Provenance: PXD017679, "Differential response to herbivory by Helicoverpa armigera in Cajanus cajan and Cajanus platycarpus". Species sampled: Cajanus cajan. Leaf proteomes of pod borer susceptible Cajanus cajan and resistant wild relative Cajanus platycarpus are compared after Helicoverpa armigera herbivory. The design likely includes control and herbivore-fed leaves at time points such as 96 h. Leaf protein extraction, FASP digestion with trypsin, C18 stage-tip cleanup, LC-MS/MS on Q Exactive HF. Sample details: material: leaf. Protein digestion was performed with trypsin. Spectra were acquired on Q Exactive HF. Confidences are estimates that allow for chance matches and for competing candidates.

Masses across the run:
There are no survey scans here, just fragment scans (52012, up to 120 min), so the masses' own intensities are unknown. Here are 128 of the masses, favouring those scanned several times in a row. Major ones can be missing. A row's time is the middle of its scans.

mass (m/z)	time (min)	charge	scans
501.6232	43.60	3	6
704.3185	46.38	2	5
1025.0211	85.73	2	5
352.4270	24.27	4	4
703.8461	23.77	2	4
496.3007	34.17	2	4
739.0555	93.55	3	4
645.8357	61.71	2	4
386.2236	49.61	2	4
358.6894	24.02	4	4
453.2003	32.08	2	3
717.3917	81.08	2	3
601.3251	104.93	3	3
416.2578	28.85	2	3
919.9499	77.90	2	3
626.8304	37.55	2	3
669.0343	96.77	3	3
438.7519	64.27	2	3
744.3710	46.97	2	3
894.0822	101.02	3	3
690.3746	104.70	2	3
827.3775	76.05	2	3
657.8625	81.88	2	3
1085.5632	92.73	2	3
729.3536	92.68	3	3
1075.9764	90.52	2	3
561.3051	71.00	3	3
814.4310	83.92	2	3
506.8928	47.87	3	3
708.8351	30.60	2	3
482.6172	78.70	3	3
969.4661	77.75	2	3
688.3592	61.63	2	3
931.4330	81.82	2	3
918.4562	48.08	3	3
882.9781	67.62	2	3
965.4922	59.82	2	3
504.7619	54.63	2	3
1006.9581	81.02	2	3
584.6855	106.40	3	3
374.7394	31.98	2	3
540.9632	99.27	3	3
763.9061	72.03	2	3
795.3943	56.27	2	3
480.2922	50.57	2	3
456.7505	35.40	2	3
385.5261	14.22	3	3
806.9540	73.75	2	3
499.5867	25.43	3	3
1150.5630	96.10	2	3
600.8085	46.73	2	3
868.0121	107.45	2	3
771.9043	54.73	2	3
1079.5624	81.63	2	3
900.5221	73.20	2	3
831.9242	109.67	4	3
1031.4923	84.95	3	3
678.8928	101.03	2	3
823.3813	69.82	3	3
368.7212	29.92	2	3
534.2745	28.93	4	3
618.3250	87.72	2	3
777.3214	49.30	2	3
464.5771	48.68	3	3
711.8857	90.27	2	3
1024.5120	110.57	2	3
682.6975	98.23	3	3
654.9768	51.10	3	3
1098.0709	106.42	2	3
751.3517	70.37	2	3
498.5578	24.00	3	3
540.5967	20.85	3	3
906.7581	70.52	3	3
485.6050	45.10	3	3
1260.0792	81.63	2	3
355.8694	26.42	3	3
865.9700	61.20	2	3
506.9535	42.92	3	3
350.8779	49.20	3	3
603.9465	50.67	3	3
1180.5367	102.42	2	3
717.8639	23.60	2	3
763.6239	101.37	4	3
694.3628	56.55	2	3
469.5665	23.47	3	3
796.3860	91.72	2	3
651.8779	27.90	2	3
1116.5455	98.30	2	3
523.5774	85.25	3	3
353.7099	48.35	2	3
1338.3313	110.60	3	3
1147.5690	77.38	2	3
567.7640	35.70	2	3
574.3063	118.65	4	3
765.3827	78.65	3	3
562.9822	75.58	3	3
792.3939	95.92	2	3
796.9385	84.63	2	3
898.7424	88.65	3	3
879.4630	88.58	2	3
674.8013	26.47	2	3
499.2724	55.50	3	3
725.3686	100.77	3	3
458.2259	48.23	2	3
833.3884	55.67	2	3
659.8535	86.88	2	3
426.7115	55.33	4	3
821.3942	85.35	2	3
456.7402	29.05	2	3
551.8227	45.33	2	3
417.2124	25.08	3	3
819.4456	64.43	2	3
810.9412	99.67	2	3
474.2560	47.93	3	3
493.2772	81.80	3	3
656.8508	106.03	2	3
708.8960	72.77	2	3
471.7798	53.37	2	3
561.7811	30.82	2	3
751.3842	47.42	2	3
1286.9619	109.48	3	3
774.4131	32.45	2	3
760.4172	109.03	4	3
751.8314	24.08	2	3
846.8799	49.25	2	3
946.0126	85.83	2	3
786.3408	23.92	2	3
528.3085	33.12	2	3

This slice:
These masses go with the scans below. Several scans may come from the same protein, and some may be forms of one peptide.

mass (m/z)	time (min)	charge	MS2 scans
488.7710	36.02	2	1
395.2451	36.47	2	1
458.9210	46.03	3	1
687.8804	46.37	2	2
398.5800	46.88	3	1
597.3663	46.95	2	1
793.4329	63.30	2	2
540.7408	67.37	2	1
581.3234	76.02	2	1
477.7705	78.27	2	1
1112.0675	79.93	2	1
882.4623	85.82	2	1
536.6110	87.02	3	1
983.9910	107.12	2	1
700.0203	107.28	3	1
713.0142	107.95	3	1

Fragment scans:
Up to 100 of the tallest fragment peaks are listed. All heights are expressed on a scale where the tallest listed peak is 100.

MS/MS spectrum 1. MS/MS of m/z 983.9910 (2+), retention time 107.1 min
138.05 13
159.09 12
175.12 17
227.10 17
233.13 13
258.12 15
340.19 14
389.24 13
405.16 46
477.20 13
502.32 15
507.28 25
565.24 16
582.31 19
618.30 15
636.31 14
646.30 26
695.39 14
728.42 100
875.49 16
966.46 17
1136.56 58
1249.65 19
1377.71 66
Peak annotations: none made
Putative peptide: unidentified

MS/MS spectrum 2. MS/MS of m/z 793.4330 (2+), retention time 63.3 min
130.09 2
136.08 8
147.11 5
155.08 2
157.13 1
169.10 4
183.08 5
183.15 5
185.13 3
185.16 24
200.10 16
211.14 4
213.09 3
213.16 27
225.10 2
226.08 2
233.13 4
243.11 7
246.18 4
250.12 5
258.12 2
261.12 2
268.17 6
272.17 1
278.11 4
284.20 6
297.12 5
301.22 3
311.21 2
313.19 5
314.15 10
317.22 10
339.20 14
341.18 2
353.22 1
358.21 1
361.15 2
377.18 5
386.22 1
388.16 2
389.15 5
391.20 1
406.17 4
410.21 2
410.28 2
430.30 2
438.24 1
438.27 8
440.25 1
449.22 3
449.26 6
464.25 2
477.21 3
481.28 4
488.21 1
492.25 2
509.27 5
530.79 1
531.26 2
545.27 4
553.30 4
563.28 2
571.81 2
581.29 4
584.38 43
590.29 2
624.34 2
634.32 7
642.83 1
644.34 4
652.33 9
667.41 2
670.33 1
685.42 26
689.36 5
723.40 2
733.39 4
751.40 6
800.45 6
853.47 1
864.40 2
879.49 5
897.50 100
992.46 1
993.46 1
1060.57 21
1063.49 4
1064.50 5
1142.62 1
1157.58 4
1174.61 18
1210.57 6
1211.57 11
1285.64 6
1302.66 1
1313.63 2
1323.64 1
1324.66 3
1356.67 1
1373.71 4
Peak annotations:
130.09	y1-NH3
136.08	immonium Y
147.11	y1
155.08	int PG
157.13	int LA-CO
185.13	int LA
185.16	a2
200.10	int AQ
213.09	int PD
213.16	b2
233.13	int YP-CO
243.11	int QN
246.18	y2
250.12	int NY-CO
261.12	int YP
268.17	int PGL
278.11	int NY
284.20	b3
313.19	int LAQ
314.15	int AQN
317.22	y3
339.20	int PGLA
406.17	int QNY
430.30	y4
438.27	int PGLAV
440.25	y9-H2O 2+
449.26	y9 2+
477.21	int AQNY
509.27	b5-NH3
530.79	y10 2+
581.29	int PDTPGL
584.38	y6
642.83	y12-H2O 2+
667.41	y7-H2O
685.42	y7
689.36	b6
800.45	y8
879.49	y9-H2O
897.50	y9
1060.57	y10
1157.58	y11-NH3
1174.61	y11
1285.64	y12-NH3
1302.66	y12
1356.67	y13-NH3
1373.71	y13
Putative peptide: VLAQNYPDTPGLAVK
Probability correct: 0.99

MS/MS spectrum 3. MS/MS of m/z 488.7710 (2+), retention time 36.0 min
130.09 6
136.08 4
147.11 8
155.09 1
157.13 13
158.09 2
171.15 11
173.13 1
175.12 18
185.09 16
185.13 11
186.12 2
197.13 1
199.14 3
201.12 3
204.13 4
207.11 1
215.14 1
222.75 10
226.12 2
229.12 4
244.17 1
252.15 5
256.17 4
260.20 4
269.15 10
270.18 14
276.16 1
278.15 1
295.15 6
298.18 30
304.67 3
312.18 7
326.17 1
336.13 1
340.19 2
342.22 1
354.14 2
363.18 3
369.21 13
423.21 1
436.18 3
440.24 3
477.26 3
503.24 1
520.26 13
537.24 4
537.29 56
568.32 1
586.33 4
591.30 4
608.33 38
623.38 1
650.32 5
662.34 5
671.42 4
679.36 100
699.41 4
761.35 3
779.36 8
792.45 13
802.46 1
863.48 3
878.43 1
Peak annotations:
157.13	int AI-CO
158.09	y1-NH3
175.12	y1
185.09	b2
185.13	int AI
226.12	int PQ
256.17	int AIA
269.15	y4 2+
270.18	a3
295.15	y2-NH3
298.18	b3
304.67	y5 2+
312.18	y2
340.19	y6 2+
363.18	int PQH
369.21	b4
423.21	y3-NH3
440.24	y3
520.26	y4-NH3
537.29	y4
591.30	y5-NH3
608.33	y5
662.34	y6-NH3
679.36	y6
792.45	y7
863.48	y8
Putative peptide: [+42.0106]-AAIAAPQHR
Probability correct: 0.99

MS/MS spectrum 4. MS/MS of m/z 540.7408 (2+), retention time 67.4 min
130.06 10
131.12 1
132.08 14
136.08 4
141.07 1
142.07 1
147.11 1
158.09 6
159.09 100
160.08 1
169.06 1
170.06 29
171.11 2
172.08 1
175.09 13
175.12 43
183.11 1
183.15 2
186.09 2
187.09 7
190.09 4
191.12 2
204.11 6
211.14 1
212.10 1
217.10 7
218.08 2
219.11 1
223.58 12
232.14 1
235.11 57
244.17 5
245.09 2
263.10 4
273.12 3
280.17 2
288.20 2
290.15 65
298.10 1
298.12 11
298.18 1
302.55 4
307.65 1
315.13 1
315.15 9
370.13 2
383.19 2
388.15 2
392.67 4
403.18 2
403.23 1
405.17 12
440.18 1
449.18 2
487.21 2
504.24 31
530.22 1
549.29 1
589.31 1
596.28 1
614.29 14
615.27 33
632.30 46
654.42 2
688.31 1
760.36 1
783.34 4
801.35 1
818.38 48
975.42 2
Peak annotations:
158.09	y1-NH3
159.09	immonium W
175.12	y1
235.11	a2
245.09	b2-H2O
263.10	b2
273.12	y2-NH3
290.15	y2
307.65	y5-H2O 2+
315.15	int WQ
388.15	y3-NH3
405.17	y3
449.18	b3
487.21	y4-NH3
504.24	y4
614.29	y5-H2O
615.27	y5-NH3
632.30	y5
801.35	y6-NH3
818.38	y6
Putative peptide: DFWQVDDR
Probability correct: 0.99

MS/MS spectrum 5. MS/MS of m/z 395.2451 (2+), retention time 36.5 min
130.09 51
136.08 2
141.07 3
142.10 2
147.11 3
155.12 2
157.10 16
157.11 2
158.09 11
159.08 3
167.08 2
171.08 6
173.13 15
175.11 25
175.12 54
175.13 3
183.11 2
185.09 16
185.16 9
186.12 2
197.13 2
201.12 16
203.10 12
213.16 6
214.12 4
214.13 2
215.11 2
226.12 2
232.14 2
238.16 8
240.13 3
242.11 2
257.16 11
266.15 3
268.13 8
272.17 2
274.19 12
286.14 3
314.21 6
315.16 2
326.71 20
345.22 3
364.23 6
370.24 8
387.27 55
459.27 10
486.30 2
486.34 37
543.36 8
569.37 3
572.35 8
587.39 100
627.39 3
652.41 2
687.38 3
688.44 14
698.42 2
Peak annotations:
157.11	y1-H2O
158.09	y1-NH3
173.13	int TV-CO
175.11	a2
175.12	y1
183.11	int TV-H2O
185.09	b2-H2O
185.16	int VL-CO
201.12	int TV
203.10	b2
213.16	int VL
257.16	y2-NH3
274.19	y2
286.14	b3-H2O
314.21	int TVL
370.24	y3-NH3
387.27	y3
486.34	y4
569.37	y5-H2O
587.39	y5
688.44	y6
Putative peptide: TTTVLVR
Probability correct: 0.99

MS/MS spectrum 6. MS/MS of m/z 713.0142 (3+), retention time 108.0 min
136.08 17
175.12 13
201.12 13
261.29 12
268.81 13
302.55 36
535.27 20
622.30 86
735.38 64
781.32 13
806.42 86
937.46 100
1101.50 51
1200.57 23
Peak annotations:
175.12	y1
201.12	int SI
535.27	y4
622.30	y5
735.38	y6
806.42	y7
937.46	y8
1101.50	b11
1200.57	b12
Putative peptide: EKGEDASIEAAVMAISSC[+57.0215]LR
Probability correct: 0.90

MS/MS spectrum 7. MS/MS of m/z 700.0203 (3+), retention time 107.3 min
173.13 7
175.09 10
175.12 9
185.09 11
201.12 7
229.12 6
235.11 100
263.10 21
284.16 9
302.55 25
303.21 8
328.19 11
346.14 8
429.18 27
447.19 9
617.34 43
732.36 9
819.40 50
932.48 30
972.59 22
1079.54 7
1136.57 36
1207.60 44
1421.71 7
Peak annotations:
173.13	int TV-CO
175.12	y1
201.12	int TV
229.12	int ID
235.11	a2
263.10	b2
303.21	y2
328.19	int VID
346.14	b3-H2O
447.19	b4-H2O
617.34	y5
732.36	y6
819.40	y7
932.48	y8
1079.54	y9
1136.57	y10
1207.60	y11
1421.71	y13
Putative peptide: DFTTVIDVAGFLSDGQEKR
Probability correct: 0.99

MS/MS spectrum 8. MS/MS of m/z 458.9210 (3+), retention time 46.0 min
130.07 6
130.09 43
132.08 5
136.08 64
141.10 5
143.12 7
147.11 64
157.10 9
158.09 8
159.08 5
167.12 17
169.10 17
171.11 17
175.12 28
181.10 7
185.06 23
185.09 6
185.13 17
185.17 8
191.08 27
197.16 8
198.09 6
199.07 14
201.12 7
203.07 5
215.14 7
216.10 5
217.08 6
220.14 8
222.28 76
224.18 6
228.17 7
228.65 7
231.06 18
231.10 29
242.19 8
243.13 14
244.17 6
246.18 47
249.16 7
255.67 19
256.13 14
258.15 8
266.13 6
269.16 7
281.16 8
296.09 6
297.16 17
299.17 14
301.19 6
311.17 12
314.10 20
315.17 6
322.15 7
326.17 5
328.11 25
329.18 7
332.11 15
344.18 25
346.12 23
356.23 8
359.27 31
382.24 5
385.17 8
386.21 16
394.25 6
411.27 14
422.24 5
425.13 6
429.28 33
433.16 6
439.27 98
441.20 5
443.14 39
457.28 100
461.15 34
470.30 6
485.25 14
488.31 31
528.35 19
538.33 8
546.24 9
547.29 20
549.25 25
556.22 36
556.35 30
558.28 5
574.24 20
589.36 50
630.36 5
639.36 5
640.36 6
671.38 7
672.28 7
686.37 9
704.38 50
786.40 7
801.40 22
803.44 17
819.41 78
Peak annotations:
130.09	y1-NH3
141.10	b3-H2O 2+
143.12	int LG-CO
147.11	y1
159.08	int GT
171.11	int LG
198.09	int GGT-H2O
199.07	int DT-H2O
201.12	int TV
203.07	int DD-CO
215.14	int EL-CO
216.10	int GGT
217.08	int DT
220.14	b5-H2O 2+
224.18	b2-H2O
228.17	y2-H2O
231.06	int DD
231.10	int TE
242.19	b2
243.13	int EL
246.18	y2
258.15	int GTV
314.10	int DDT-H2O
315.17	int GGTV
328.11	int DTE-H2O
329.18	int LGGT
332.11	int DDT
344.18	y6-NH3 2+
346.12	int DTE
356.23	b4
359.27	y3
429.28	a5
439.27	b5-H2O
457.28	b5
461.15	int DDTE
470.30	y4-H2O
488.31	y4
528.35	a6
538.33	b6-H2O
556.35	b6
558.28	y11-H2O 2+
589.36	y5
671.38	b7
686.37	y6-H2O
704.38	y6
786.40	b8
801.40	y7-H2O
819.41	y7
Putative peptide: KLGGTVDDTELVK
Probability correct: 0.99

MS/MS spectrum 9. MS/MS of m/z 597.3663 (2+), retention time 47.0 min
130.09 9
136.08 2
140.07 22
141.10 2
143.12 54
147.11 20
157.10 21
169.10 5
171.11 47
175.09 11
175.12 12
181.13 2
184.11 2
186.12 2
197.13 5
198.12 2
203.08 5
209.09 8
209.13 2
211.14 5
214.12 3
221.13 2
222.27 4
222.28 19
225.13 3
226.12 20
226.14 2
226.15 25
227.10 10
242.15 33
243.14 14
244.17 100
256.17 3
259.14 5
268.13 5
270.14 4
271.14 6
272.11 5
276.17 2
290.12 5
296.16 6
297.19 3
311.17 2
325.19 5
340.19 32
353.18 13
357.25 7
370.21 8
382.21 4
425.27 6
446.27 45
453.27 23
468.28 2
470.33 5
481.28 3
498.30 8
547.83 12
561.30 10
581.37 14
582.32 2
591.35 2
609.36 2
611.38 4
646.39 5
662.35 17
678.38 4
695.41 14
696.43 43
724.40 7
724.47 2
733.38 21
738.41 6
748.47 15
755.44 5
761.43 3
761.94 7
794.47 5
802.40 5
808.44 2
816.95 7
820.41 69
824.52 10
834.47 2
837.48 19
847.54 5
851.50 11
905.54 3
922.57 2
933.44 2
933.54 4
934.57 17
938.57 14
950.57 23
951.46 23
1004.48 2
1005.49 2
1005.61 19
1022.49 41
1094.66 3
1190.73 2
Peak annotations:
130.09	y1-NH3
147.11	y1
157.10	b2
226.15	y2-H2O
244.17	y2
256.17	b3
271.14	int GVN
340.19	int PEL
353.18	b4-NH3
357.25	y3
370.21	b4
453.27	int PELL
468.28	int KPEL
470.33	y4
481.28	b5-NH3
498.30	b5
547.83	y10 2+
581.37	y5-H2O
696.43	y6
724.40	b7
824.52	y7
837.48	b8
922.57	a9
933.54	b9-NH3
938.57	y8
950.57	b9
1094.66	y10
Putative peptide: VGVNKPELLPK
Probability correct: 0.99

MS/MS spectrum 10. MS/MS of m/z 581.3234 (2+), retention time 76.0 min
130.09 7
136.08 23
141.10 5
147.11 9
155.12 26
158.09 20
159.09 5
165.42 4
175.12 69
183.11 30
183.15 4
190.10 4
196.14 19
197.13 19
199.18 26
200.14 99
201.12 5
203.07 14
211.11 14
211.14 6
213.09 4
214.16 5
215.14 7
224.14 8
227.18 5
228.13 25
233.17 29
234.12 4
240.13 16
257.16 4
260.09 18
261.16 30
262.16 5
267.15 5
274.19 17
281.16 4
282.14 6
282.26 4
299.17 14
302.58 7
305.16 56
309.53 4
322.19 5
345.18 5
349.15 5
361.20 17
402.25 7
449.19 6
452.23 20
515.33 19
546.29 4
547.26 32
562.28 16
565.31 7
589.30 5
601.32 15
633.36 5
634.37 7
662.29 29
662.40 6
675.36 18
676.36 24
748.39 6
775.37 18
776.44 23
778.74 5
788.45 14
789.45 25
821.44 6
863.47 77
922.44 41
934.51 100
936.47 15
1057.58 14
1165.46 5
Peak annotations:
158.09	y1-NH3
175.12	y1
200.14	a2
211.11	b2-NH3
228.13	b2
257.16	y2-NH3
274.19	y2
281.16	b3-H2O
282.14	b3-NH3
299.17	b3
349.15	int SNF
402.25	y3
515.33	y4
662.40	y5
776.44	y6
863.47	y7
934.51	y8
Putative peptide: NLASNFLQVR
Probability correct: 0.99
Another precursor seems to contribute: QLFIDGEWR, charge 2, m/z 582.30; its peaks: y2 361.20, y4 547.26, y5 662.29, y6 775.37, y7 922.44

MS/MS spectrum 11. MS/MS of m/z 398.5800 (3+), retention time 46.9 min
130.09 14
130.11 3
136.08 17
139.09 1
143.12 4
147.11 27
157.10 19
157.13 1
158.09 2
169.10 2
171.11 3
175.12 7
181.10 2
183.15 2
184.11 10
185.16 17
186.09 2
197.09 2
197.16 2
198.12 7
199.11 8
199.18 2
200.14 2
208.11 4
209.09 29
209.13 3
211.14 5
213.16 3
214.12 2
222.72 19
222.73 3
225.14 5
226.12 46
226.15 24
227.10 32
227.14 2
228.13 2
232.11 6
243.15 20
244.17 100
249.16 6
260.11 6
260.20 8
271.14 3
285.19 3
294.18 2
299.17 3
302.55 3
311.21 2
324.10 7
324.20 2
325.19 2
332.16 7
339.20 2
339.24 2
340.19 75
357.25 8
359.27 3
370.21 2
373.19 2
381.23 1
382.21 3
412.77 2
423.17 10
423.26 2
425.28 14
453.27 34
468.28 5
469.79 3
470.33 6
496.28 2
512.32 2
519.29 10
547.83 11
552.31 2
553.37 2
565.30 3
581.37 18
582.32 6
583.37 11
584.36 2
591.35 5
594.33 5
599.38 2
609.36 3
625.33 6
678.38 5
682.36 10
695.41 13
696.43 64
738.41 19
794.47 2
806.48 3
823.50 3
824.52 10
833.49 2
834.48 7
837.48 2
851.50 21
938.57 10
Same neutral mass as scan 9, in a different charge state and at about the same time. Shared peaks include scan 9's y1, y2, y3, y4, y6, y7, y8 and y10 2+.
Peak annotations:
130.09	y1-NH3
139.09	b2-H2O
147.11	y1
157.10	b2
226.15	y2-H2O
227.14	y2-NH3
244.17	y2
271.14	int GVN
339.24	y3-H2O
340.19	int PEL
357.25	y3
370.21	b4
412.77	y7 2+
453.27	int PELL
468.28	int KPEL
469.79	y8 2+
470.33	y4
547.83	y10 2+
581.37	y5-H2O
599.38	y5
696.43	y6
824.52	y7
837.48	b8
938.57	y8
Putative peptide: VGVNKPELLPK
Probability correct: 0.99

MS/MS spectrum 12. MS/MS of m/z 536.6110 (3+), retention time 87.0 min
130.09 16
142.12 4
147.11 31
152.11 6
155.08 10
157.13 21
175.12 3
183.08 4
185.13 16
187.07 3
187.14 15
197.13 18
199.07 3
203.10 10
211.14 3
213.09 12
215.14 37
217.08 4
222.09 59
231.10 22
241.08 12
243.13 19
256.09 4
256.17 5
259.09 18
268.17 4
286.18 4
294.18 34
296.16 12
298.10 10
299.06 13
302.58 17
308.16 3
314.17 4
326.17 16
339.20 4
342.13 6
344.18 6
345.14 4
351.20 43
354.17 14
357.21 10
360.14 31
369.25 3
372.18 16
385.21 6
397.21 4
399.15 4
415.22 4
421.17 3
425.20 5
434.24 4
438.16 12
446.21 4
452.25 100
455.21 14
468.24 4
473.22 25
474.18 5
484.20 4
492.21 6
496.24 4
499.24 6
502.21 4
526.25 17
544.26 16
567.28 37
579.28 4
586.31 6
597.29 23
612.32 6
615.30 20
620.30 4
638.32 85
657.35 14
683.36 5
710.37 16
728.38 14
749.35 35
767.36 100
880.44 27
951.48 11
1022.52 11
Peak annotations:
130.09	y1-NH3
147.11	y1
157.13	int IA-CO
185.13	int IA
187.07	int AD
187.14	a2
197.13	b2-H2O
199.07	int DT-H2O
203.10	int TE-CO
213.09	int TE-H2O
215.14	b2
217.08	int DT
231.10	int TE
241.08	int EE-H2O
243.13	int EI
256.17	int IAA
259.09	int EE
294.18	y2
296.16	int EIA-H2O
314.17	int EIA
326.17	b3-H2O
342.13	int TEE-H2O
344.18	b3
345.14	int ADTG
351.20	y3
354.17	int EEI-H2O
360.14	int TEE
369.25	int IAAL
372.18	int EEI
385.21	int EIAA
421.17	int DTGF
434.24	y4-H2O
452.25	y4
455.21	b4-H2O
473.22	b4
567.28	y5
586.31	b5
620.30	y6-H2O
638.32	y6
657.35	b6
710.37	b7-H2O
728.38	b7
749.35	y7-H2O
767.36	y7
880.44	y8
951.48	y9
1022.52	y10
Putative peptide: LTEEIAALEADTGFK
Probability correct: 0.99

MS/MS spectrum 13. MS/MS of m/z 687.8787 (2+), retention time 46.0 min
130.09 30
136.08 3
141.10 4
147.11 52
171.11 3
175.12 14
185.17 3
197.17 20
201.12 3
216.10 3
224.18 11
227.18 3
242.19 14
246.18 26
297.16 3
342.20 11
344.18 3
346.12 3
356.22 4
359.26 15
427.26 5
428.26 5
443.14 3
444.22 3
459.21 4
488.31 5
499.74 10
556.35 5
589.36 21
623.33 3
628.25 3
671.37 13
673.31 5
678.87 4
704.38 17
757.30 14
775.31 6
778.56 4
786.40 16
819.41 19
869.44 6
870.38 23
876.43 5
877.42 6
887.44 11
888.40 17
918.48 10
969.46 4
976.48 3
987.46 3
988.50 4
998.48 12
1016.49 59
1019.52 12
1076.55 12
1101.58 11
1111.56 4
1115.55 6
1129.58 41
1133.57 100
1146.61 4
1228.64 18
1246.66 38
The same neutral mass as scan 8, in a different charge state and at about the same time. The peaks in common include that scan's b8, y1, y2, y3, y4, y5, y6 and y7.
Peak annotations:
130.09	y1-NH3
147.11	y1
171.11	int LG
201.12	int TV
216.10	int GGT
224.18	b2-H2O
242.19	b2
246.18	y2
342.20	int ELV
344.18	y6-NH3 2+
346.12	int DTE
359.26	y3
444.22	b9 2+
459.21	int DTEL
488.31	y4
499.74	b10-H2O 2+
556.35	b6
589.36	y5
671.37	b7
678.87	precursor-H2O 2+
704.38	y6
786.40	b8
819.41	y7
869.44	b9-H2O
887.44	b9
918.48	y8
988.50	a10
998.48	b10-H2O
1016.49	b10
1019.52	y9
1076.55	y10
1101.58	a11
1111.56	b11-H2O
1115.55	y11-H2O
1129.58	b11
1133.57	y11
1228.64	b12
1246.66	y12
Putative peptide: KLGGTVDDTELVK
Probability correct: 0.99

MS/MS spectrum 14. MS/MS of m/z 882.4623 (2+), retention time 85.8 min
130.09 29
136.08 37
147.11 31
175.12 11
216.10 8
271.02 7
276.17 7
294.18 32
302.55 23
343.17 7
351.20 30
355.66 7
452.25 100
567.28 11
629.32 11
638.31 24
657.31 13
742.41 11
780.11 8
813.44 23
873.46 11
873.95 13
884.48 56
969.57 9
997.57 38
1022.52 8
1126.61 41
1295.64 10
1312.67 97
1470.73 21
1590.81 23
Against scan 12, this peptide measures about 156.10 Da heavier. The peaks in common include that scan's y1, y2, y3, y4, y5, y6 and y10. Shifted by that mass: that scan's b4 to 629.32 (b5 here), b5 to 742.41 (b6 here), b6 to 813.44 (b7 here), b7 to 884.48 (b8 here).
Peak annotations:
130.09	y1-NH3
147.11	y1
276.17	y2-H2O
294.18	y2
351.20	y3
452.25	y4
567.28	y5
629.32	b5
638.31	y6
742.41	b6
813.44	b7
873.46	precursor-H2O 2+
873.95	precursor-NH3 2+
884.48	b8
969.57	a9
997.57	b9
1022.52	y10
1126.61	b10
1295.64	b12-NH3
1312.67	b12
1470.73	b14
Putative peptide: RLTEEIAALEADTGFK
Probability correct: 0.99

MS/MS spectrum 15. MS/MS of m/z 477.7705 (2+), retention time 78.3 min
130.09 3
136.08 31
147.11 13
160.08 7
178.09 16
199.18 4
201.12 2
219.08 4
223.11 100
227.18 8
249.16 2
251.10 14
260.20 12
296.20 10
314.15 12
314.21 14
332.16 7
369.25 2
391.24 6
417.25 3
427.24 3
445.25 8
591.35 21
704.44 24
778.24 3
Peak annotations:
130.09	y1-NH3
136.08	immonium Y
147.11	y1
199.18	int IL-CO
201.12	int LS
219.08	int SM
223.11	a2
227.18	int IL
251.10	b2
260.20	y2
296.20	int ILS-H2O
314.15	int LSM-H2O
314.21	int ILS
332.16	int LSM
391.24	y3
445.25	int ILSM
591.35	y5
704.44	y6
Putative peptide: SYILSMIK
Probability correct: 0.99

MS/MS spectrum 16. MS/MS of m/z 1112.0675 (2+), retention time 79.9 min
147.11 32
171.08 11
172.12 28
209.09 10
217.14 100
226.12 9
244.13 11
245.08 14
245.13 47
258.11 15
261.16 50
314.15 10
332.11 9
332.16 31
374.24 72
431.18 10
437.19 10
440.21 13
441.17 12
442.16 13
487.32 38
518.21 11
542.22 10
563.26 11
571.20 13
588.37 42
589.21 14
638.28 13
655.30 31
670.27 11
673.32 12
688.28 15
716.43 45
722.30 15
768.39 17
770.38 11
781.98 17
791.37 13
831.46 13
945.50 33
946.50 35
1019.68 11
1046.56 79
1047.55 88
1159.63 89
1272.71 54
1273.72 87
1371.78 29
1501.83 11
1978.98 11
Peak annotations:
147.11	y1
217.14	a2
244.13	y2-NH3
245.08	int DE
245.13	b2
261.16	y2
314.15	b3-H2O
332.11	int SDE
332.16	b3
374.24	y3
431.18	int SDEV
487.32	y4
588.37	y5
716.43	y7
722.30	b7
831.46	y8
945.50	y9
946.50	y9 isotope
1046.56	y10
1047.55	y10 isotope
1159.63	y11
1272.71	y12
1273.72	y12 isotope
1371.78	y13
Putative peptide: MISTSSDEVIITNDGATILNK with an M+1 precursor
Probability correct: 0.99

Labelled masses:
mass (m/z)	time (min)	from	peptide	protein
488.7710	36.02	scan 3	[+42.0106]-AAIAAPQHR	T-complex protein 1 subunit delta (A0A151T361)
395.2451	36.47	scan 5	TTTVLVR	T-complex protein 1 subunit delta (A0A151T361)
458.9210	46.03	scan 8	KLGGTVDDTELVK	T-complex protein 1 subunit delta (A0A151T361)
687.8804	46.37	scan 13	KLGGTVDDTELVK	T-complex protein 1 subunit delta (A0A151T361)
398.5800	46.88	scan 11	VGVNKPELLPK	TPM domain-containing protein (A0A151S318)
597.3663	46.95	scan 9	VGVNKPELLPK	TPM domain-containing protein (A0A151S318)
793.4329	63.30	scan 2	VLAQNYPDTPGLAVK	TPM domain-containing protein (A0A151S318)
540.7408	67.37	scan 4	DFWQVDDR	TPM domain-containing protein (A0A151S318)
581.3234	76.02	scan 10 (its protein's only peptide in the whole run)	NLASNFLQVR	Uncharacterized protein (A0A151S9Z5) (rests on one peptide)
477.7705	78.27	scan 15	SYILSMIK	T-complex protein 1 subunit delta (A0A151T361)
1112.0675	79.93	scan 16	MISTSSDEVIITNDGATILNK with an M+1 precursor	T-complex protein 1 subunit delta (A0A151T361)
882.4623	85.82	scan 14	RLTEEIAALEADTGFK	TPM domain-containing protein (A0A151S318)
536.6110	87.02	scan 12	LTEEIAALEADTGFK	TPM domain-containing protein (A0A151S318)
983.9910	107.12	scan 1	not assigned	-
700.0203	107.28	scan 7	DFTTVIDVAGFLSDGQEKR	TPM domain-containing protein (A0A151S318)
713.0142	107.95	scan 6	EKGEDASIEAAVMAISSC[+57.0215]LR	TPM domain-containing protein (A0A151S318)

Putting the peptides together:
- Scans 2, 4, 6, 7, 9, 11, 12 and 14: 7 peptides of TPM domain-containing protein (KK1_029092, A0A151S318). These scans cover residues 88-132, 135-157 and 203-222 of its 234 residues.
- Scans 3, 5, 8, 13, 15 and 16: 5 peptides of T-complex protein 1 subunit delta (KK1_015964, A0A151T361). These scans cover residues 2-10, 53-73, 206-218, 276-283 and 379-385 of its 533 residues.